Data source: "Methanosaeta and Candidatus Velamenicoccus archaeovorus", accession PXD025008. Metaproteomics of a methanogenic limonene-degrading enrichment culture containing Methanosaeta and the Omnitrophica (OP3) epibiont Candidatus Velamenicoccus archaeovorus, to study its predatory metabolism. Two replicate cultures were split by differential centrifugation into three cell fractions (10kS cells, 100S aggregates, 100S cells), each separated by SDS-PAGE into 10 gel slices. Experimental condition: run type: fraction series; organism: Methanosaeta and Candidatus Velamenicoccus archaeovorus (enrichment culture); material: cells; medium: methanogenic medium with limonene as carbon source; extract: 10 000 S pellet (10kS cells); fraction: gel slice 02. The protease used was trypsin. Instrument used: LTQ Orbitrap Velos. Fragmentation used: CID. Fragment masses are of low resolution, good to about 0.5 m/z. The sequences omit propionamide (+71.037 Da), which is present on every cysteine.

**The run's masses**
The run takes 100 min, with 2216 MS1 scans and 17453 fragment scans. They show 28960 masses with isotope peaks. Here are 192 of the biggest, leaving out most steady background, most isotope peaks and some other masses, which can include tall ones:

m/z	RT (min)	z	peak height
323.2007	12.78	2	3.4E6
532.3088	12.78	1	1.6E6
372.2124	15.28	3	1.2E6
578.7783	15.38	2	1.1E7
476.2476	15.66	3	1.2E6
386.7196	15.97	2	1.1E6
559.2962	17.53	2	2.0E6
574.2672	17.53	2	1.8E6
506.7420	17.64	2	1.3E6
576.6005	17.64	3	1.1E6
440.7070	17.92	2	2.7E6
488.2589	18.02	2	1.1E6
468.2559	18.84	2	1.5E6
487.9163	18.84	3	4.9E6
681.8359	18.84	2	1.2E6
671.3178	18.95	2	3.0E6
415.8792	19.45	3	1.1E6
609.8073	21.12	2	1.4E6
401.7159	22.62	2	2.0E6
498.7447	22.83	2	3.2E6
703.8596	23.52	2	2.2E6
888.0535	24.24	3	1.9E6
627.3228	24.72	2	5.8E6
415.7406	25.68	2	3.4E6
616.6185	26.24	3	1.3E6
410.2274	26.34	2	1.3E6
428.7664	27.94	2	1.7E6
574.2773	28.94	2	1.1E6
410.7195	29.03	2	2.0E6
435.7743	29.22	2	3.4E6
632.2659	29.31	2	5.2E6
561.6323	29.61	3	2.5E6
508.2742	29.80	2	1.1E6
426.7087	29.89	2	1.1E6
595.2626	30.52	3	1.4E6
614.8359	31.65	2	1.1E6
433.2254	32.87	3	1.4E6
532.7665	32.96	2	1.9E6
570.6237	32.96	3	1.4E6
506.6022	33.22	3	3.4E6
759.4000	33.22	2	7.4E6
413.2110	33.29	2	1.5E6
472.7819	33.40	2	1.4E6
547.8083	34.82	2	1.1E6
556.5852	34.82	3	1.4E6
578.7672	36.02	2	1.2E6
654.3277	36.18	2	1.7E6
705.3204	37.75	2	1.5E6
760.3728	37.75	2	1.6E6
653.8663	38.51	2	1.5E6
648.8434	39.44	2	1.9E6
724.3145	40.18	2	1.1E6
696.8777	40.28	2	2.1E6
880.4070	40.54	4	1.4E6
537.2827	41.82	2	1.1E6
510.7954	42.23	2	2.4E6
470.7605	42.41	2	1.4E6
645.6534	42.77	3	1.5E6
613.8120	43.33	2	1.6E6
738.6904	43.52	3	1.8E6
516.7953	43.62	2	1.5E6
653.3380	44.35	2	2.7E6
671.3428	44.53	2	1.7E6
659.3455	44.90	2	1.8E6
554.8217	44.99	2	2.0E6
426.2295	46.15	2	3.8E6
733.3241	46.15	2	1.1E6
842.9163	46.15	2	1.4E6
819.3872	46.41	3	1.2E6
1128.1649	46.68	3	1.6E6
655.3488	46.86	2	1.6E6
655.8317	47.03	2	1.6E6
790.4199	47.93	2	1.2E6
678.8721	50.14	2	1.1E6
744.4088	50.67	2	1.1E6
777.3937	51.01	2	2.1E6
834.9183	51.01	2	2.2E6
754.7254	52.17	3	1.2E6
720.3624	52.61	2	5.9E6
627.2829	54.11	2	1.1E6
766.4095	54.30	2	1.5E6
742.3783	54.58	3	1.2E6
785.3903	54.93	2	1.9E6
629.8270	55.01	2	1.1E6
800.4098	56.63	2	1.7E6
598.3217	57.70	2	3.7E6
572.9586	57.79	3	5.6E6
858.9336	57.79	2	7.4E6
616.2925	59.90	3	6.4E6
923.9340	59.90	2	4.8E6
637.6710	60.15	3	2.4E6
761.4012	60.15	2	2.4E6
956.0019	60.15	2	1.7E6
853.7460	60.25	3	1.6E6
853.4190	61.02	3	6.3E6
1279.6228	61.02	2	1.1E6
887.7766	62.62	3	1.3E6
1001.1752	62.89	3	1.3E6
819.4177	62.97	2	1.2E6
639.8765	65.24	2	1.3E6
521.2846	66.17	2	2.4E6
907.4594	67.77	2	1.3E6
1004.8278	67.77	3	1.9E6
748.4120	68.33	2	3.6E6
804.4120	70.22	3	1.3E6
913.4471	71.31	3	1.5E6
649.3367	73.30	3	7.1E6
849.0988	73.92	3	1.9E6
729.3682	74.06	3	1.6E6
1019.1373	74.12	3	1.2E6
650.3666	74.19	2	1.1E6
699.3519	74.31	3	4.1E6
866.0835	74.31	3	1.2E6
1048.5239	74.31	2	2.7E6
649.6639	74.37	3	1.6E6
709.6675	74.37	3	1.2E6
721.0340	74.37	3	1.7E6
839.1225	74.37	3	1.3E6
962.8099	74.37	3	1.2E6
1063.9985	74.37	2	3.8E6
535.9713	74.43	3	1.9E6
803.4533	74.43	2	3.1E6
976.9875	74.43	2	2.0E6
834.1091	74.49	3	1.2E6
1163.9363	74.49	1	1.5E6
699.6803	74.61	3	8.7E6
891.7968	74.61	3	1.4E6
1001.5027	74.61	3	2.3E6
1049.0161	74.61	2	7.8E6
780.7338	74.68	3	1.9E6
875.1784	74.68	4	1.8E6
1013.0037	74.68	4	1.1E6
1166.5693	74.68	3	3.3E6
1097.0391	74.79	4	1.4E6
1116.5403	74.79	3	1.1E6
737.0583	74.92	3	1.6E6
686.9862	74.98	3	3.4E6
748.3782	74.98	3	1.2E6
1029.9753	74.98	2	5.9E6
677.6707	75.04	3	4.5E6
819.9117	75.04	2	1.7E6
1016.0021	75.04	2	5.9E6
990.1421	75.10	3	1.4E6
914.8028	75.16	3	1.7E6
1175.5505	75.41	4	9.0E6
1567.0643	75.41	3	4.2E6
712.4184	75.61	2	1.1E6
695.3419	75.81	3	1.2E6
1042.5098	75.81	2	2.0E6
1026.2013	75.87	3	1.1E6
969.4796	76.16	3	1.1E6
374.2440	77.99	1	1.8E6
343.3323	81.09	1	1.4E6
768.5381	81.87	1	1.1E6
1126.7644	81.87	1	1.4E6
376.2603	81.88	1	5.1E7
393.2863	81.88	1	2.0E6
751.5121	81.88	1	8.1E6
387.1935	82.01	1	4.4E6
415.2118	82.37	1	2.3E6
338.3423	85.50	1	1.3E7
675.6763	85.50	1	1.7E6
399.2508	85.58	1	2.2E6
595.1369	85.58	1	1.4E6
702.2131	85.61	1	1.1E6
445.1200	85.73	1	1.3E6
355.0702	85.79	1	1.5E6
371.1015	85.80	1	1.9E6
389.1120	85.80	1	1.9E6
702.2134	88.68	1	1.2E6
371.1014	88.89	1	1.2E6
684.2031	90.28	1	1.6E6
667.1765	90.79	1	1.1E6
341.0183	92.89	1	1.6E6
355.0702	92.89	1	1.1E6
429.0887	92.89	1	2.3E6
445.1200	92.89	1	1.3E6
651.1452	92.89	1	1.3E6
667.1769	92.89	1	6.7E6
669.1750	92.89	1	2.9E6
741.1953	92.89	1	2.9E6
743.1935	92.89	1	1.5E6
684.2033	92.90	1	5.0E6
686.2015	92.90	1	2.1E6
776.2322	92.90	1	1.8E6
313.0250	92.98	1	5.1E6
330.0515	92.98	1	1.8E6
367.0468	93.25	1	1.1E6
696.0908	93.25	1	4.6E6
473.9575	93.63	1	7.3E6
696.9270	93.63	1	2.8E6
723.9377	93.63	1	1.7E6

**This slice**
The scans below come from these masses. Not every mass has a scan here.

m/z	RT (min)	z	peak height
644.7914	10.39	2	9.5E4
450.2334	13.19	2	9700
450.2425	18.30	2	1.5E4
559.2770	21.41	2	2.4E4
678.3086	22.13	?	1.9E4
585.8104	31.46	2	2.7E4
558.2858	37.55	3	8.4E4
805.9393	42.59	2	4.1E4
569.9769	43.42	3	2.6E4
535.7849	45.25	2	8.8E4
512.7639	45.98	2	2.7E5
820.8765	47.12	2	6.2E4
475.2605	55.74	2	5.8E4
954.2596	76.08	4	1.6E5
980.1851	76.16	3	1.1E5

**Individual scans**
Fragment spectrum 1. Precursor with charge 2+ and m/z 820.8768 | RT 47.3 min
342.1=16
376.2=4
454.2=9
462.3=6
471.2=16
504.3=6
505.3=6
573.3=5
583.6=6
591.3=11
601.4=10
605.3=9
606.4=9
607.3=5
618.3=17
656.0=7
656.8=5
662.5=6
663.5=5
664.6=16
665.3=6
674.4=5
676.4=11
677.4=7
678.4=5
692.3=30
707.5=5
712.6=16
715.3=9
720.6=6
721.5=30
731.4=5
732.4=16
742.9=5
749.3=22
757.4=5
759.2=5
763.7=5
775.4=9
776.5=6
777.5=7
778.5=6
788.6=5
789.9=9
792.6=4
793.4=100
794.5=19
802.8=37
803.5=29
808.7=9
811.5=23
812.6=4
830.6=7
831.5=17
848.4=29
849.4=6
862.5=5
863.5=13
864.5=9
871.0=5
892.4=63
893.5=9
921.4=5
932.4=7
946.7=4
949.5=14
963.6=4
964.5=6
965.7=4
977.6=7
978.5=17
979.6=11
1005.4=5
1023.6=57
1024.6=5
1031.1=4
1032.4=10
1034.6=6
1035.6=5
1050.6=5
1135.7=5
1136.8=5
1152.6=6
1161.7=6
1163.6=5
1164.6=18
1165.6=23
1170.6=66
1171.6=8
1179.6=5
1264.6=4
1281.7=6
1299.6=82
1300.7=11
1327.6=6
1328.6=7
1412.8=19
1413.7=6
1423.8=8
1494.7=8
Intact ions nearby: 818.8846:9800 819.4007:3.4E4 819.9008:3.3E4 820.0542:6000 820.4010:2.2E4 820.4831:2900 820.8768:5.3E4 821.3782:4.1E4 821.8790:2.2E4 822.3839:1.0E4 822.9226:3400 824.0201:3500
Proposed sequence: no confident match

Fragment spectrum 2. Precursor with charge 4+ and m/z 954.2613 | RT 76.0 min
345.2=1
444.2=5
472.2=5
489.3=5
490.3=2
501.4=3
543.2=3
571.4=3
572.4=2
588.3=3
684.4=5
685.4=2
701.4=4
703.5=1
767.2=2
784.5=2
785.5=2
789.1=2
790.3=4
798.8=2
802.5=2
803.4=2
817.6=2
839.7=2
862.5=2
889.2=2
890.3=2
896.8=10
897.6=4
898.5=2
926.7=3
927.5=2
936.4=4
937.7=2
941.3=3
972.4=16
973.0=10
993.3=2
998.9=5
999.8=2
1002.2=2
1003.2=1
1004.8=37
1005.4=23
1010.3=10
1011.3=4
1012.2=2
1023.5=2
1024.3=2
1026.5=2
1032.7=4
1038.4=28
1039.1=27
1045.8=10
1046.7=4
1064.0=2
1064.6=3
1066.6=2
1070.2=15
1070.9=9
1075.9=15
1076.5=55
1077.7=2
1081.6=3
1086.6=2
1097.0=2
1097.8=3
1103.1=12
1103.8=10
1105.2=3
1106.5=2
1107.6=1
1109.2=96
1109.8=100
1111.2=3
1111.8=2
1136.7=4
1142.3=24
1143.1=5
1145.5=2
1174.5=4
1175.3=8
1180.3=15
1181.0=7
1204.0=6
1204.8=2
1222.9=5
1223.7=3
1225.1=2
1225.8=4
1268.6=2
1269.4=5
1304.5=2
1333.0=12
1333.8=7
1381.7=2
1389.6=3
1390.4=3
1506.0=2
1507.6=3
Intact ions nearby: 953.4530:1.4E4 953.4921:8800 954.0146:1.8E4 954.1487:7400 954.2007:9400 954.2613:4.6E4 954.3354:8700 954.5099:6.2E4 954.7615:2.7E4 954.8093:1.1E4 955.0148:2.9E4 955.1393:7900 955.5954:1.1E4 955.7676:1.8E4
Proposed sequence: none found

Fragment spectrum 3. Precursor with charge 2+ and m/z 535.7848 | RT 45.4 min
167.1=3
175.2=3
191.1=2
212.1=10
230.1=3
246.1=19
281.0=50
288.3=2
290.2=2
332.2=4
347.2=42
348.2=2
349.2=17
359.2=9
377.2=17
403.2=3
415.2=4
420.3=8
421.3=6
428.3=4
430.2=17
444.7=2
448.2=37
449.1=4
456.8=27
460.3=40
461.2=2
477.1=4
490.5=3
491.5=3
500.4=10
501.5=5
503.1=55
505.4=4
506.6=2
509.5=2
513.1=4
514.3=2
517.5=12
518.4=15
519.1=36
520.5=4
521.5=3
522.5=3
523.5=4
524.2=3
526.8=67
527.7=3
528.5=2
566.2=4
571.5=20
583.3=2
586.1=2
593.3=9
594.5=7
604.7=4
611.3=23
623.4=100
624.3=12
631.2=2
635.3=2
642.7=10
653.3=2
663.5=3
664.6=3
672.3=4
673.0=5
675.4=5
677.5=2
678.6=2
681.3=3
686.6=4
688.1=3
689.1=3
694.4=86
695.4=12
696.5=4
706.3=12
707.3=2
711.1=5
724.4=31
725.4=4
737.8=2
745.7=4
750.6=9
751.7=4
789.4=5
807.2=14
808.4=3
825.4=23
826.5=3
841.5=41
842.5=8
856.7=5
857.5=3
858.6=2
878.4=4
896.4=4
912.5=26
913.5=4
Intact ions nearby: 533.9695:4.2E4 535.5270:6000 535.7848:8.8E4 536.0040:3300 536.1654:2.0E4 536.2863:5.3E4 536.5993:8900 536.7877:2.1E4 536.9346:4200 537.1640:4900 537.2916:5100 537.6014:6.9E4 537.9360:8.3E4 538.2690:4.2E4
Proposed sequence: ASAFAYLTAR (confidence 99%)
Annotation: 175.2 (y1) | 212.1 (b3-H2O) | 230.1 (b3) | 246.1 (y2) | 347.2 (y3) | 349.2 (a4) | 359.2 (b4-H2O) | 377.2 (b4) | 430.2 (b5-H2O) | 448.2 (b5) | 449.1 (b5 13C) | 456.8 (y8(2+)) | 460.3 (y4) | 461.2 (y4 13C) | 500.4 (y9(2+)) | 526.8 (p-H2O(2+)) | 593.3 (b6-H2O) | 611.3 (b6) | 623.4 (y5) | 624.3 (y5 13C) | 694.4 (y6) | 695.4 (y6 13C) | 706.3 (b7-H2O) | 707.3 (b7-H2O 13C) | 724.4 (b7) | 725.4 (b7 13C) | 825.4 (b8) | 826.5 (b8 13C) | 841.5 (y7) | 842.5 (y7 13C) | 878.4 (b9-H2O) | 896.4 (b9) | 912.5 (y8) | 913.5 (y8 13C)

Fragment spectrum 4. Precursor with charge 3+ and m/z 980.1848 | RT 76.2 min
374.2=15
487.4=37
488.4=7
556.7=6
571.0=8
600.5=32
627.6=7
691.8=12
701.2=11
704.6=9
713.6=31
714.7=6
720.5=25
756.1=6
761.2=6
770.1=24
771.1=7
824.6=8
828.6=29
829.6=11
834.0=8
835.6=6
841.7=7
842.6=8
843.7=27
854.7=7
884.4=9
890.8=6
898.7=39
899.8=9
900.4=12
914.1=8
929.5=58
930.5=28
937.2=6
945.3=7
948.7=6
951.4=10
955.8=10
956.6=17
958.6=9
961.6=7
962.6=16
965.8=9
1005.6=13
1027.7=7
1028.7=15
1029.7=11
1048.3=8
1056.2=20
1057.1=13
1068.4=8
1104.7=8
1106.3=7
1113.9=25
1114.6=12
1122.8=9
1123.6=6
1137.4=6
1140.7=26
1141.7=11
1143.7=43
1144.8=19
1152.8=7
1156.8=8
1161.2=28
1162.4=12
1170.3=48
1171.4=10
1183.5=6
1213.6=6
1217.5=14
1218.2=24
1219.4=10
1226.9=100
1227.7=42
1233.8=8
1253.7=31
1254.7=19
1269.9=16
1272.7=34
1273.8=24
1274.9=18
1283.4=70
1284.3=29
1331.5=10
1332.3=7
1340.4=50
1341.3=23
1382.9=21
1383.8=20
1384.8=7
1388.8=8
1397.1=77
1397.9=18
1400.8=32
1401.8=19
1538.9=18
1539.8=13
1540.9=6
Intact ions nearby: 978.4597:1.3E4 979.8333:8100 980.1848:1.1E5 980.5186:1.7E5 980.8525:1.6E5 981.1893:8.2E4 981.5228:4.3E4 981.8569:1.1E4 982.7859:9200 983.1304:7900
Proposed sequence: IENVLHEFSAIEGVQEDVTDIILNIK (confidence 99%)
Annotation: 374.2 (y3) | 487.4 (y4) | 488.4 (y4 13C) | 571.0 (b10(2+)) | 600.5 (y5) | 627.6 (b11(2+)) | 701.2 (y12(2+)) | 713.6 (y6) | 714.7 (y6 13C) | 720.5 (b13(2+)) | 770.1 (b14(2+) or y14-H2O(2+)) | 828.6 (y7) | 829.6 (y7 13C) | 834.0 (b15(2+)) | 835.6 (b7) | 843.7 (y15(2+)) | 898.7 (b16(2+)) | 929.5 (y8) | 930.5 (y8 13C) | 1005.6 (b18(2+)) | 1028.7 (y9) | 1029.7 (y9 13C) | 1056.2 (b19(2+)) | 1104.7 (b20-H2O(2+)) | 1113.9 (b20(2+)) | 1140.7 (b10) | 1141.7 (b10 13C) | 1143.7 (y10) | 1144.8 (y10 13C) | 1161.2 (b21-H2O(2+)) | 1170.3 (b21(2+)) | 1226.9 (b22(2+)) | 1253.7 (b11) | 1272.7 (y11) | 1273.8 (y11 13C) | 1283.4 (b23(2+)) | 1340.4 (b24(2+)) | 1397.1 (b25(2+)) | 1400.8 (y12) | 1401.8 (y12 13C) | 1538.9 (b14) | 1539.8 (b14 13C)

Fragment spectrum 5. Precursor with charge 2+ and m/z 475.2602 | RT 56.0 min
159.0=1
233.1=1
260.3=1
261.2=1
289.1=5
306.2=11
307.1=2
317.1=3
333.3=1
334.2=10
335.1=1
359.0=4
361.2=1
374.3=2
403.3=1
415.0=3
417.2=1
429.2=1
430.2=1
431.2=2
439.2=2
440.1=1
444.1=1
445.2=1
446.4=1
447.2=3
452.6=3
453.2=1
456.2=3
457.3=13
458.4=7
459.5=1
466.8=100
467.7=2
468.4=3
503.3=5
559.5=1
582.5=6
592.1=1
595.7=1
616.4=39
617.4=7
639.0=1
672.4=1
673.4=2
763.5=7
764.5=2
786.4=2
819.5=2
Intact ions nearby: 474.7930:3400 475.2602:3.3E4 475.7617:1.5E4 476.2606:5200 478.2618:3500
Proposed sequence: WFLENIK (confidence 99%)
Annotation: 306.2 (a2) | 317.1 (b2-NH3) | 334.2 (b2) | 374.3 (y3) | 447.2 (b3) | 503.3 (y4) | 616.4 (y5) | 617.4 (y5 13C) | 763.5 (y6) | 764.5 (y6 13C) | 786.4 (b6-NH3)

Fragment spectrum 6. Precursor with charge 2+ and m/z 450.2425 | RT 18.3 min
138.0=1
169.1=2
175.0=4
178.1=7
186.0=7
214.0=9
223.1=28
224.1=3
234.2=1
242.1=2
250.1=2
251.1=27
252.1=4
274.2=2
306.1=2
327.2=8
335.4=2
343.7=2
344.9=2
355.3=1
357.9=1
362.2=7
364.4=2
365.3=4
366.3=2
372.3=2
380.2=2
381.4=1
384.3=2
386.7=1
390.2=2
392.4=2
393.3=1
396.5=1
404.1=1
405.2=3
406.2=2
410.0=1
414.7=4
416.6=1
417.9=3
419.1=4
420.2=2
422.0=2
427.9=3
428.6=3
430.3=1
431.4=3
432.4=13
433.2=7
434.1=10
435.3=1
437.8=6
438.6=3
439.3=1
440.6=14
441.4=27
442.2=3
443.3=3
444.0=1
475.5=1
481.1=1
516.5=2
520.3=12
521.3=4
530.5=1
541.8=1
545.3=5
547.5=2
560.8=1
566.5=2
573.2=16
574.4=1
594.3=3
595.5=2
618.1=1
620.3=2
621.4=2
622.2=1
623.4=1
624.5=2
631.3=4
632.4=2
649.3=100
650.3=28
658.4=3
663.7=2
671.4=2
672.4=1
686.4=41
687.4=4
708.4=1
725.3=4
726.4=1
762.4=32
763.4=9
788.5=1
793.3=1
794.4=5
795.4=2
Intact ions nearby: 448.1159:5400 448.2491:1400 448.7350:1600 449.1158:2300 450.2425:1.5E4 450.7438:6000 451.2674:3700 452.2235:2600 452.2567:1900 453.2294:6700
Proposed sequence: HIETIMR (confidence 99%)
Annotation: 175.0 (y1) | 223.1 (a2) | 251.1 (b2) | 362.2 (b3-H2O) | 380.2 (b3) | 419.1 (y3) | 441.4 (p-H2O(2+)) | 520.3 (y4) | 521.3 (y4 13C) | 594.3 (b5) | 631.3 (y5-H2O) | 632.4 (y5-H2O 13C) | 649.3 (y5) | 650.3 (y5 13C) | 725.3 (b6) | 726.4 (b6 13C) | 762.4 (y6) | 763.4 (y6 13C)

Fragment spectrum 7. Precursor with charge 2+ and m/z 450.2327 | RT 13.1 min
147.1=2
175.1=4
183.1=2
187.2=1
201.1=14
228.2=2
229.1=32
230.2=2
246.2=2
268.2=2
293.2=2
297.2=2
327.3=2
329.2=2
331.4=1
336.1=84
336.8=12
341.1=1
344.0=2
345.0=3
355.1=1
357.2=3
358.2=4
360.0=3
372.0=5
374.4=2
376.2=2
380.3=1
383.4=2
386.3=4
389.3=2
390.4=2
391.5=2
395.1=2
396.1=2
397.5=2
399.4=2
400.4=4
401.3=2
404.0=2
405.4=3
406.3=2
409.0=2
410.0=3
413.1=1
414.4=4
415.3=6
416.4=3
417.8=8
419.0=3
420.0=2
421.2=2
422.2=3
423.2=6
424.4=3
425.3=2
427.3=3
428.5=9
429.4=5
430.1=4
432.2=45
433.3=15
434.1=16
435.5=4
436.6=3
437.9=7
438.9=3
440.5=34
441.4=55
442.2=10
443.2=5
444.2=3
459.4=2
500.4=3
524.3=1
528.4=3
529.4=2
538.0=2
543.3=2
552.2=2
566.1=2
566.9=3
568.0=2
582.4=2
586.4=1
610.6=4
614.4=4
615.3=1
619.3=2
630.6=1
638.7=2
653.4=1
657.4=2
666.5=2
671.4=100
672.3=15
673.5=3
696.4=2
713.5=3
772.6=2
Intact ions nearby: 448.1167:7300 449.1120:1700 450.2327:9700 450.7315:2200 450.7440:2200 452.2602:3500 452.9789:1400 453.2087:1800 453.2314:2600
Proposed sequence: VEPDGGVAR (confidence 70%)
Annotation: 175.1 (y1) | 201.1 (a2) | 229.1 (b2) | 246.2 (y2) | 336.1 (y7(2+)) | 423.2 (b4-H2O) | 441.4 (p-H2O(2+)) | 671.4 (y7) | 672.3 (y7 13C)

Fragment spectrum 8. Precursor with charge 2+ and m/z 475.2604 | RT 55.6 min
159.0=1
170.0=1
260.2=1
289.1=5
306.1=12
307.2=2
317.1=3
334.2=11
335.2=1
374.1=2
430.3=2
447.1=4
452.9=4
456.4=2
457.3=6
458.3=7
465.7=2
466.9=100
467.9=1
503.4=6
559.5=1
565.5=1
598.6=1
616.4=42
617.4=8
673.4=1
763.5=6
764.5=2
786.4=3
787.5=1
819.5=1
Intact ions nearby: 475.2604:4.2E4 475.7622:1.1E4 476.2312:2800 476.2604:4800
The same precursor as scan 5 and at about the same time. Shared peaks include that scan's b2, b3, y3, y4, y5 and y6.
Proposed sequence: WFLENIK (confidence 99%)
Annotation: 306.1 (a2) | 334.2 (b2) | 374.1 (y3) | 447.1 (b3) | 503.4 (y4) | 616.4 (y5) | 617.4 (y5 13C) | 763.5 (y6) | 764.5 (y6 13C) | 786.4 (b6-NH3) | 787.5 (b6-NH3 13C)

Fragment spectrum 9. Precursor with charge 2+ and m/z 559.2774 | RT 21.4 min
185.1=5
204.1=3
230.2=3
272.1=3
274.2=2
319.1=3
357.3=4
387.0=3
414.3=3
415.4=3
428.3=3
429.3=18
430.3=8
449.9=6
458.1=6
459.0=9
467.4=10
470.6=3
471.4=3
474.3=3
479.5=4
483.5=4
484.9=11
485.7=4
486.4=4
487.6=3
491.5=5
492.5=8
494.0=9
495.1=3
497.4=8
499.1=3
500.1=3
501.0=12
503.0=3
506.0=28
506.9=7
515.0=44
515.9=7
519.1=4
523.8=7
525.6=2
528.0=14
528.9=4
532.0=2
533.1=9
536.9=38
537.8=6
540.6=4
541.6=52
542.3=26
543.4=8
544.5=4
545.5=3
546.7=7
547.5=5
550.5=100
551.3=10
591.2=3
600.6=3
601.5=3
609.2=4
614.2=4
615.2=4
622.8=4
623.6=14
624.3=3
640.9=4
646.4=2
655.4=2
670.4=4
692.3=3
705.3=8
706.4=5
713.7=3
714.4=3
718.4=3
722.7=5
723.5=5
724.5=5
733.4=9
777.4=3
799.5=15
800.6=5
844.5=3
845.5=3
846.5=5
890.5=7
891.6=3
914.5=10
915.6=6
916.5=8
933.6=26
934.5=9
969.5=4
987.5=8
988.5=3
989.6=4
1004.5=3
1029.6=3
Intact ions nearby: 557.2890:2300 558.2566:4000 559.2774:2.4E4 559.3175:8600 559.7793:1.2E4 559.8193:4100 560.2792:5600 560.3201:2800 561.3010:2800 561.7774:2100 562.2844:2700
Proposed sequence: LASLREEDNA (confidence 99%)
Annotation: 204.1 (y2) | 272.1 (b3) | 319.1 (y3) | 357.3 (a4) | 467.4 (y8(2+)) | 515.0 (b9(2+)) | 541.6 (b5) | 550.5 (p-H2O(2+)) | 670.4 (b6) | 733.4 (y6) | 799.5 (b7) | 800.6 (b7 13C) | 846.5 (y7) | 914.5 (b8) | 915.6 (b8 13C) | 916.5 (y8-NH3) | 933.6 (y8) | 934.5 (y8 13C) | 987.5 (y9-NH3) | 988.5 (y9-NH3 13C) | 1004.5 (y9)

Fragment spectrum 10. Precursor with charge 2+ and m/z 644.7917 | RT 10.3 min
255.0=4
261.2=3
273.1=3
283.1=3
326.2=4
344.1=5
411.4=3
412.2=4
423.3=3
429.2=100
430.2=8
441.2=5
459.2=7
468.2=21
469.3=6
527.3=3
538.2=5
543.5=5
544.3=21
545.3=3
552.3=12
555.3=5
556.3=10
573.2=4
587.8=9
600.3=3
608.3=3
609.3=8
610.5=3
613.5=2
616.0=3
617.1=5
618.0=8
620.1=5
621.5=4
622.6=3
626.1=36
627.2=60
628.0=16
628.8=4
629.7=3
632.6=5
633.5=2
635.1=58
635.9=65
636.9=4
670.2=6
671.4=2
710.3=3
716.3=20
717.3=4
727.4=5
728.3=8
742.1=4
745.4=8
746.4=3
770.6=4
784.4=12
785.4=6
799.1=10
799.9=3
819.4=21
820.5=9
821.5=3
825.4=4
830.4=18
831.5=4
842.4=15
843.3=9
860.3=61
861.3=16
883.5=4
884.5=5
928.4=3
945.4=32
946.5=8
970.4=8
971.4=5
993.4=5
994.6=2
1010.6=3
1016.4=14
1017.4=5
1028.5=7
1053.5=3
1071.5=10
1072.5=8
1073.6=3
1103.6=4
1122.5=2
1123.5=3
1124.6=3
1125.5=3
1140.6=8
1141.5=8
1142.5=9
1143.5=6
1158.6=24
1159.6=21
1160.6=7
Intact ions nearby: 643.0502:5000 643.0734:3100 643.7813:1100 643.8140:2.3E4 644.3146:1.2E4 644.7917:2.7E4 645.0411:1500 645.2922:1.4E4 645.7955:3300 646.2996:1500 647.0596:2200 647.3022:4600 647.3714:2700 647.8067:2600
Proposed sequence: GGASADNATDPANK (confidence 99%)
Annotation: 255.0 (b4-H2O) | 261.2 (y2) | 273.1 (b4) | 326.2 (b5-H2O) | 344.1 (b5) | 412.2 (y4-NH3) | 429.2 (y4) | 430.2 (y4 13C) | 441.2 (b6-H2O) | 459.2 (b6) | 544.3 (y5) | 552.3 (y11(2+)) | 555.3 (b7-H2O) | 573.2 (b7) | 587.8 (y12(2+)) | 635.9 (p-H2O(2+)) | 716.3 (y7) | 727.4 (b9-H2O) | 728.3 (b9-NH3) | 745.4 (b9) | 746.4 (b9 13C) | 830.4 (y8) | 831.5 (y8 13C) | 842.4 (b10-H2O) | 860.3 (b10) | 861.3 (b10 13C) | 928.4 (y9-NH3) | 945.4 (y9) | 946.5 (y9 13C) | 1016.4 (y10) | 1017.4 (y10 13C) | 1028.5 (b12) | 1103.6 (y11) | 1142.5 (b13) | 1143.5 (b13 13C)

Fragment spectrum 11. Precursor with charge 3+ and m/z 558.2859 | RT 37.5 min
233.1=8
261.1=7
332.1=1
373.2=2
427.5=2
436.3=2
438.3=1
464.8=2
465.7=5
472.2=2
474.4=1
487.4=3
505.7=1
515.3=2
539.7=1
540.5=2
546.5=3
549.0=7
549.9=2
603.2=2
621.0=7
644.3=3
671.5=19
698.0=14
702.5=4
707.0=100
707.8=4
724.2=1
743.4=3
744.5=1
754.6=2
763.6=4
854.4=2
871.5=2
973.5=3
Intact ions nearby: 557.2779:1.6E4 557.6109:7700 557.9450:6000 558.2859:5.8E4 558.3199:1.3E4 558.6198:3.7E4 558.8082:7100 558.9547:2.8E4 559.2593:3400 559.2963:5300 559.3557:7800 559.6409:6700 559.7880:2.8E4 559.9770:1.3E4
Proposed sequence: FLATETRPYFQGSR (confidence 99%)
Annotation: 233.1 (a2) | 261.1 (b2) | 621.0 (y10(2+)) | 671.5 (y11(2+)) | 698.0 (y12-H2O(2+) or b12-NH3(2+)) | 707.0 (y12(2+)) | 763.6 (y13(2+)) | 854.4 (y7)

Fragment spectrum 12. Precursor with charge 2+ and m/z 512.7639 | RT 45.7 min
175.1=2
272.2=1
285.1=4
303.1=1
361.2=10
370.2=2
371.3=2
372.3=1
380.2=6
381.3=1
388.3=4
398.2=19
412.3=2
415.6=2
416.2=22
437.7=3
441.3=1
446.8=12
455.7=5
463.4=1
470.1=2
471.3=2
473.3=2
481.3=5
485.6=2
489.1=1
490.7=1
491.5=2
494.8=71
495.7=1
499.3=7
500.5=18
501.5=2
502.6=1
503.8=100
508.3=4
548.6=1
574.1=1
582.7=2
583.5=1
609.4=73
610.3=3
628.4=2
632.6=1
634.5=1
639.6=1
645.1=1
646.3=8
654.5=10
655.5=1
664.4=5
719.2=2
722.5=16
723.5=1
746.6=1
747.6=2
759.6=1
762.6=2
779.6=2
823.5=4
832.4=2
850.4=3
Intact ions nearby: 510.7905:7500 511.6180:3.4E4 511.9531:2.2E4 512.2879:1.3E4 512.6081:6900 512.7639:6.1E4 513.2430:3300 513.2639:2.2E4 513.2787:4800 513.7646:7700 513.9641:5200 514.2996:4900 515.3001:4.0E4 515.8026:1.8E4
Proposed sequence: GGSTITFWR (confidence 99%)
Annotation: 175.1 (y1) | 285.1 (b4-H2O) | 361.2 (y2) | 388.3 (a5) | 398.2 (b5-H2O) | 416.2 (b5) | 446.8 (y7-H2O(2+)) | 455.7 (y7(2+)) | 499.3 (b6-H2O) | 503.8 (p-H2O(2+)) | 508.3 (y3) | 609.4 (y4) | 610.3 (y4 13C) | 646.3 (b7-H2O) | 664.4 (b7) | 722.5 (y5) | 723.5 (y5 13C) | 823.5 (y6) | 832.4 (b8-H2O) | 850.4 (b8)

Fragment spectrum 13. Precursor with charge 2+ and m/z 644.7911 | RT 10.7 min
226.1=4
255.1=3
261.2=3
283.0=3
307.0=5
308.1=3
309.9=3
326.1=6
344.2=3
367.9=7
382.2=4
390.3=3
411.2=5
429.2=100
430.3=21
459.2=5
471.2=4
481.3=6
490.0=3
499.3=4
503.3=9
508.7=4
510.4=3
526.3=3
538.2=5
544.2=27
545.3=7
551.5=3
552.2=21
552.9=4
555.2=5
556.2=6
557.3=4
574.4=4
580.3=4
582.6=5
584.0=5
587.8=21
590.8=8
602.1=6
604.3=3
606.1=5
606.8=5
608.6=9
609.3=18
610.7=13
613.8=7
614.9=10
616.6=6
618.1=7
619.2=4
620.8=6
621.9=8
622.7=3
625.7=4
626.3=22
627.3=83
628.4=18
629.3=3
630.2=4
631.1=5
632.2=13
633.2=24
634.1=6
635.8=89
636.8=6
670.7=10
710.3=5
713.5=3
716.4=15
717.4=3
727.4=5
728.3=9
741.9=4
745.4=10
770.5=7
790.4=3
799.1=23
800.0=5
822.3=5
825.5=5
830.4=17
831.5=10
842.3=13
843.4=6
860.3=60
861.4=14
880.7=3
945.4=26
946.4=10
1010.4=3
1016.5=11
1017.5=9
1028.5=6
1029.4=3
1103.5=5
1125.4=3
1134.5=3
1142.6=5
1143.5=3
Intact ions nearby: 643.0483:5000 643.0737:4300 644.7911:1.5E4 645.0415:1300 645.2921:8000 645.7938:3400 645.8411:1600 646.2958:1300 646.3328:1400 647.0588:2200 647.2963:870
Same precursor as scan 10 and at about the same time. The peaks in common include scan 10's y5, y7, y8, y9, y10, y11, y11(2+) and y12(2+).
Proposed sequence: GGASADNATDPANK (confidence 99%)
Annotation: 255.1 (b4-H2O) | 261.2 (y2) | 326.1 (b5-H2O) | 344.2 (b5) | 411.2 (y4-H2O) | 429.2 (y4) | 430.3 (y4 13C) | 459.2 (b6) | 526.3 (y5-H2O) | 544.2 (y5) | 552.2 (y11(2+)) | 555.2 (b7-H2O) | 556.2 (b7-NH3) | 587.8 (y12(2+)) | 626.3 (b8-H2O) | 627.3 (y6-H2O or b8-NH3) | 635.8 (p-H2O(2+)) | 716.4 (y7) | 727.4 (b9-H2O) | 728.3 (b9-NH3) | 745.4 (b9) | 830.4 (y8) | 831.5 (y8 13C) | 842.3 (b10-H2O) | 843.4 (b10-H2O 13C) | 860.3 (b10) | 861.4 (b10 13C) | 945.4 (y9) | 946.4 (y9 13C) | 1010.4 (b12-H2O) | 1016.5 (y10) | 1017.5 (y10 13C) | 1028.5 (b12) | 1029.4 (b12 13C) | 1103.5 (y11) | 1125.4 (b13-NH3) | 1142.6 (b13) | 1143.5 (b13 13C)

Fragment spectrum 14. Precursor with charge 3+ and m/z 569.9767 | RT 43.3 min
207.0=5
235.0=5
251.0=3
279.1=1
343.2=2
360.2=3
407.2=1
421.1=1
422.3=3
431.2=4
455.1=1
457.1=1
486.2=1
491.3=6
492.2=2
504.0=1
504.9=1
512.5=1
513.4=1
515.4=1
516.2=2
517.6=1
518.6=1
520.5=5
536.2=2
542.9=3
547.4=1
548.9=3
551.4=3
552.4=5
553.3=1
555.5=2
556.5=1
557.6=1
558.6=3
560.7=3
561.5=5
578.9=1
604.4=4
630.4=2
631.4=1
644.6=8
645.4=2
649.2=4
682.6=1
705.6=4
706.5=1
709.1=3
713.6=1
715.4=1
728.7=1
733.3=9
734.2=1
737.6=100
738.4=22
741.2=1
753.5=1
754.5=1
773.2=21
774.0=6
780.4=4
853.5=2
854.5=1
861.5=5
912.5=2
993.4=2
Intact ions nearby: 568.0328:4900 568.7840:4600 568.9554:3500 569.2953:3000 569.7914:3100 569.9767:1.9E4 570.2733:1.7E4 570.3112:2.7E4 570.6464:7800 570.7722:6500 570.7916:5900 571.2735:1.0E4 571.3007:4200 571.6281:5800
Proposed sequence: YAGEM[Oxidation]GLVIKPMAIAK (confidence 75%) or YAGEMGLVIKPM[Oxidation]AIAK (confidence 15%)
Annotation, taking the likeliest candidate: 207.0 (a2) | 235.0 (b2) | 644.6 (y12(2+)) | 709.1 (y13(2+)) | 737.6 (y14(2+)) | 773.2 (y15(2+))

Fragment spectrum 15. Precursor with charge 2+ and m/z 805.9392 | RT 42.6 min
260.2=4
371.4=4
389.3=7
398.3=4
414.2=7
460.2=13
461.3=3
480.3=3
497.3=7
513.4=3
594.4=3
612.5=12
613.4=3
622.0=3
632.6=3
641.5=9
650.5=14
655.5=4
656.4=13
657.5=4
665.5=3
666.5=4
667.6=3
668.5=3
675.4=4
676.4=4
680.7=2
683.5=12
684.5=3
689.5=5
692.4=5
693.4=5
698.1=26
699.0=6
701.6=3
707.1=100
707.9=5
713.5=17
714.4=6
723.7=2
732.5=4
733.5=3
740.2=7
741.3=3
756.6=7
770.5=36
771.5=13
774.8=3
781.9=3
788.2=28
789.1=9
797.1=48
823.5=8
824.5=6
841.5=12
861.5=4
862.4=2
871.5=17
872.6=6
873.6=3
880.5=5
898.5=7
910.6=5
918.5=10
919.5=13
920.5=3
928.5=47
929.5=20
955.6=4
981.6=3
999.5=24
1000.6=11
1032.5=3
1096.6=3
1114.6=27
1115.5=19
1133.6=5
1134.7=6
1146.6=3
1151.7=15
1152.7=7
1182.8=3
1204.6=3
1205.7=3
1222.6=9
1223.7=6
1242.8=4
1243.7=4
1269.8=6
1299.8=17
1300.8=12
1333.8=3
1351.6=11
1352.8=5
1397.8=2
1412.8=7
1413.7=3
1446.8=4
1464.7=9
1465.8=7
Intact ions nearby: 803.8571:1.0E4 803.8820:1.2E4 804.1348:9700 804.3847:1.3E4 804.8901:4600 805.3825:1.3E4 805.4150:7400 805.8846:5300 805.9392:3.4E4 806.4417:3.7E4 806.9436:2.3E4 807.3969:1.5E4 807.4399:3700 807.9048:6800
Proposed sequence: VVLGQDAGTGGPVAELK (confidence 99%)
Annotation: 260.2 (y2) | 389.3 (y3) | 460.2 (y4) | 461.3 (y4 13C) | 480.3 (b5-NH3) | 497.3 (b5) | 594.4 (b6-H2O) | 612.5 (b6) | 613.4 (b6 13C) | 641.5 (y14-H2O(2+)) | 650.5 (y14(2+)) | 655.5 (a7) | 656.4 (y6) | 657.5 (y6 13C) | 665.5 (b7-H2O) | 666.5 (b7-NH3) | 683.5 (b7) | 684.5 (b7 13C) | 698.1 (y15-H2O(2+)) | 707.1 (y15(2+)) | 713.5 (y7) | 714.4 (y7 13C) | 770.5 (y8) | 771.5 (y8 13C) | 797.1 (p-H2O(2+)) | 823.5 (b9-H2O) | 841.5 (b9) | 871.5 (y9) | 872.6 (y9 13C) | 880.5 (b10-H2O) | 898.5 (b10) | 910.6 (y10-H2O) | 928.5 (y10) | 929.5 (y10 13C) | 955.6 (b11) | 981.6 (y11-H2O) | 999.5 (y11) | 1000.6 (y11 13C) | 1096.6 (y12-H2O) | 1114.6 (y12) | 1115.5 (y12 13C) | 1133.6 (b13-H2O) | 1134.7 (b13-NH3) | 1151.7 (b13) | 1152.7 (b13 13C) | 1204.6 (b14-H2O) | 1222.6 (b14) | 1223.7 (b14 13C) | 1299.8 (y14) | 1300.8 (y14 13C) | 1333.8 (b15-H2O) | 1351.6 (b15) | 1352.8 (b15 13C) | 1412.8 (y15) | 1413.7 (y15 13C) | 1446.8 (b16-H2O) | 1464.7 (b16) | 1465.8 (b16 13C)

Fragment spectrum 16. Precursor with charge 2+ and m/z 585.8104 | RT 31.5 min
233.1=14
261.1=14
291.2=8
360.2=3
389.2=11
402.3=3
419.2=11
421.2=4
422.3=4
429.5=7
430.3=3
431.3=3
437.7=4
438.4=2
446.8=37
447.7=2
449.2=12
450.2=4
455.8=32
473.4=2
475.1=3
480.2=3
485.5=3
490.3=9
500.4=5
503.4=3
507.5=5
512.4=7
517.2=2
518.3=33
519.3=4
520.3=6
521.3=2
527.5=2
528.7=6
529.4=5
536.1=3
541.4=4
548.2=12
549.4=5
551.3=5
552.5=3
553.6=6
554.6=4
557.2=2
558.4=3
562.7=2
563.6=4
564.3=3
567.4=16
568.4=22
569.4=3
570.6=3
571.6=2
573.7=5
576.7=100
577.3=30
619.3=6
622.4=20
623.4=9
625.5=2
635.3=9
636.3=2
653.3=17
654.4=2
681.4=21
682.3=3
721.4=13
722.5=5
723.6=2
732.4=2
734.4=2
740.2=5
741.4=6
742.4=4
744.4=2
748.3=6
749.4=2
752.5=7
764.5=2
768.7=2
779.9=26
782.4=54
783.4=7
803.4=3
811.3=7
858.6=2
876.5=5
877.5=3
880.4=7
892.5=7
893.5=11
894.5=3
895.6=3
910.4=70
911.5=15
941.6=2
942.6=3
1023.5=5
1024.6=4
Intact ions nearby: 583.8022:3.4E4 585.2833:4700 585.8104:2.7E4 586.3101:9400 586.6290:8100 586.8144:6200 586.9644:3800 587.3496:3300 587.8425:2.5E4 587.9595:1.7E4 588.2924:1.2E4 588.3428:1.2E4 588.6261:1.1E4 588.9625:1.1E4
Proposed sequence: FLQTYVQSGK (confidence 99%)
Annotation: 233.1 (a2) | 261.1 (b2) | 291.2 (y3) | 389.2 (b3) | 419.2 (y4) | 446.8 (y8-H2O(2+)) | 455.8 (y8(2+)) | 490.3 (b4) | 518.3 (y5) | 519.3 (y5 13C) | 576.7 (p-H2O(2+)) | 635.3 (b5-H2O) | 653.3 (b5) | 654.4 (b5 13C) | 681.4 (y6) | 682.3 (y6 13C) | 734.4 (b6-H2O) | 782.4 (y7) | 783.4 (y7 13C) | 880.4 (b7) | 892.5 (y8-H2O) | 893.5 (y8-NH3) | 894.5 (y8-NH3 13C) | 910.4 (y8) | 911.5 (y8 13C) | 1023.5 (y9)

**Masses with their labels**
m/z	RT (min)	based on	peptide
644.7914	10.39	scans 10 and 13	GGASADNATDPANK
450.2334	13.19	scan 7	VEPDGGVAR (uncertain)
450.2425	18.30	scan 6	HIETIMR
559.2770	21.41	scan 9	LASLREEDNA
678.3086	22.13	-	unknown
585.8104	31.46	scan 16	FLQTYVQSGK
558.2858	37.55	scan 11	FLATETRPYFQGSR
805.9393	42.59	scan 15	VVLGQDAGTGGPVAELK
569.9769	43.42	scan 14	YAGEM[Oxidation]GLVIKPMAIAK (site uncertain)
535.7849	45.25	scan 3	ASAFAYLTAR
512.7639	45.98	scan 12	GGSTITFWR
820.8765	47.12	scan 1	unknown
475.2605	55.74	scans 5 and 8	WFLENIK
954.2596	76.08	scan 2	unknown
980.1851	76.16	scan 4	IENVLHEFSAIEGVQEDVTDIILNIK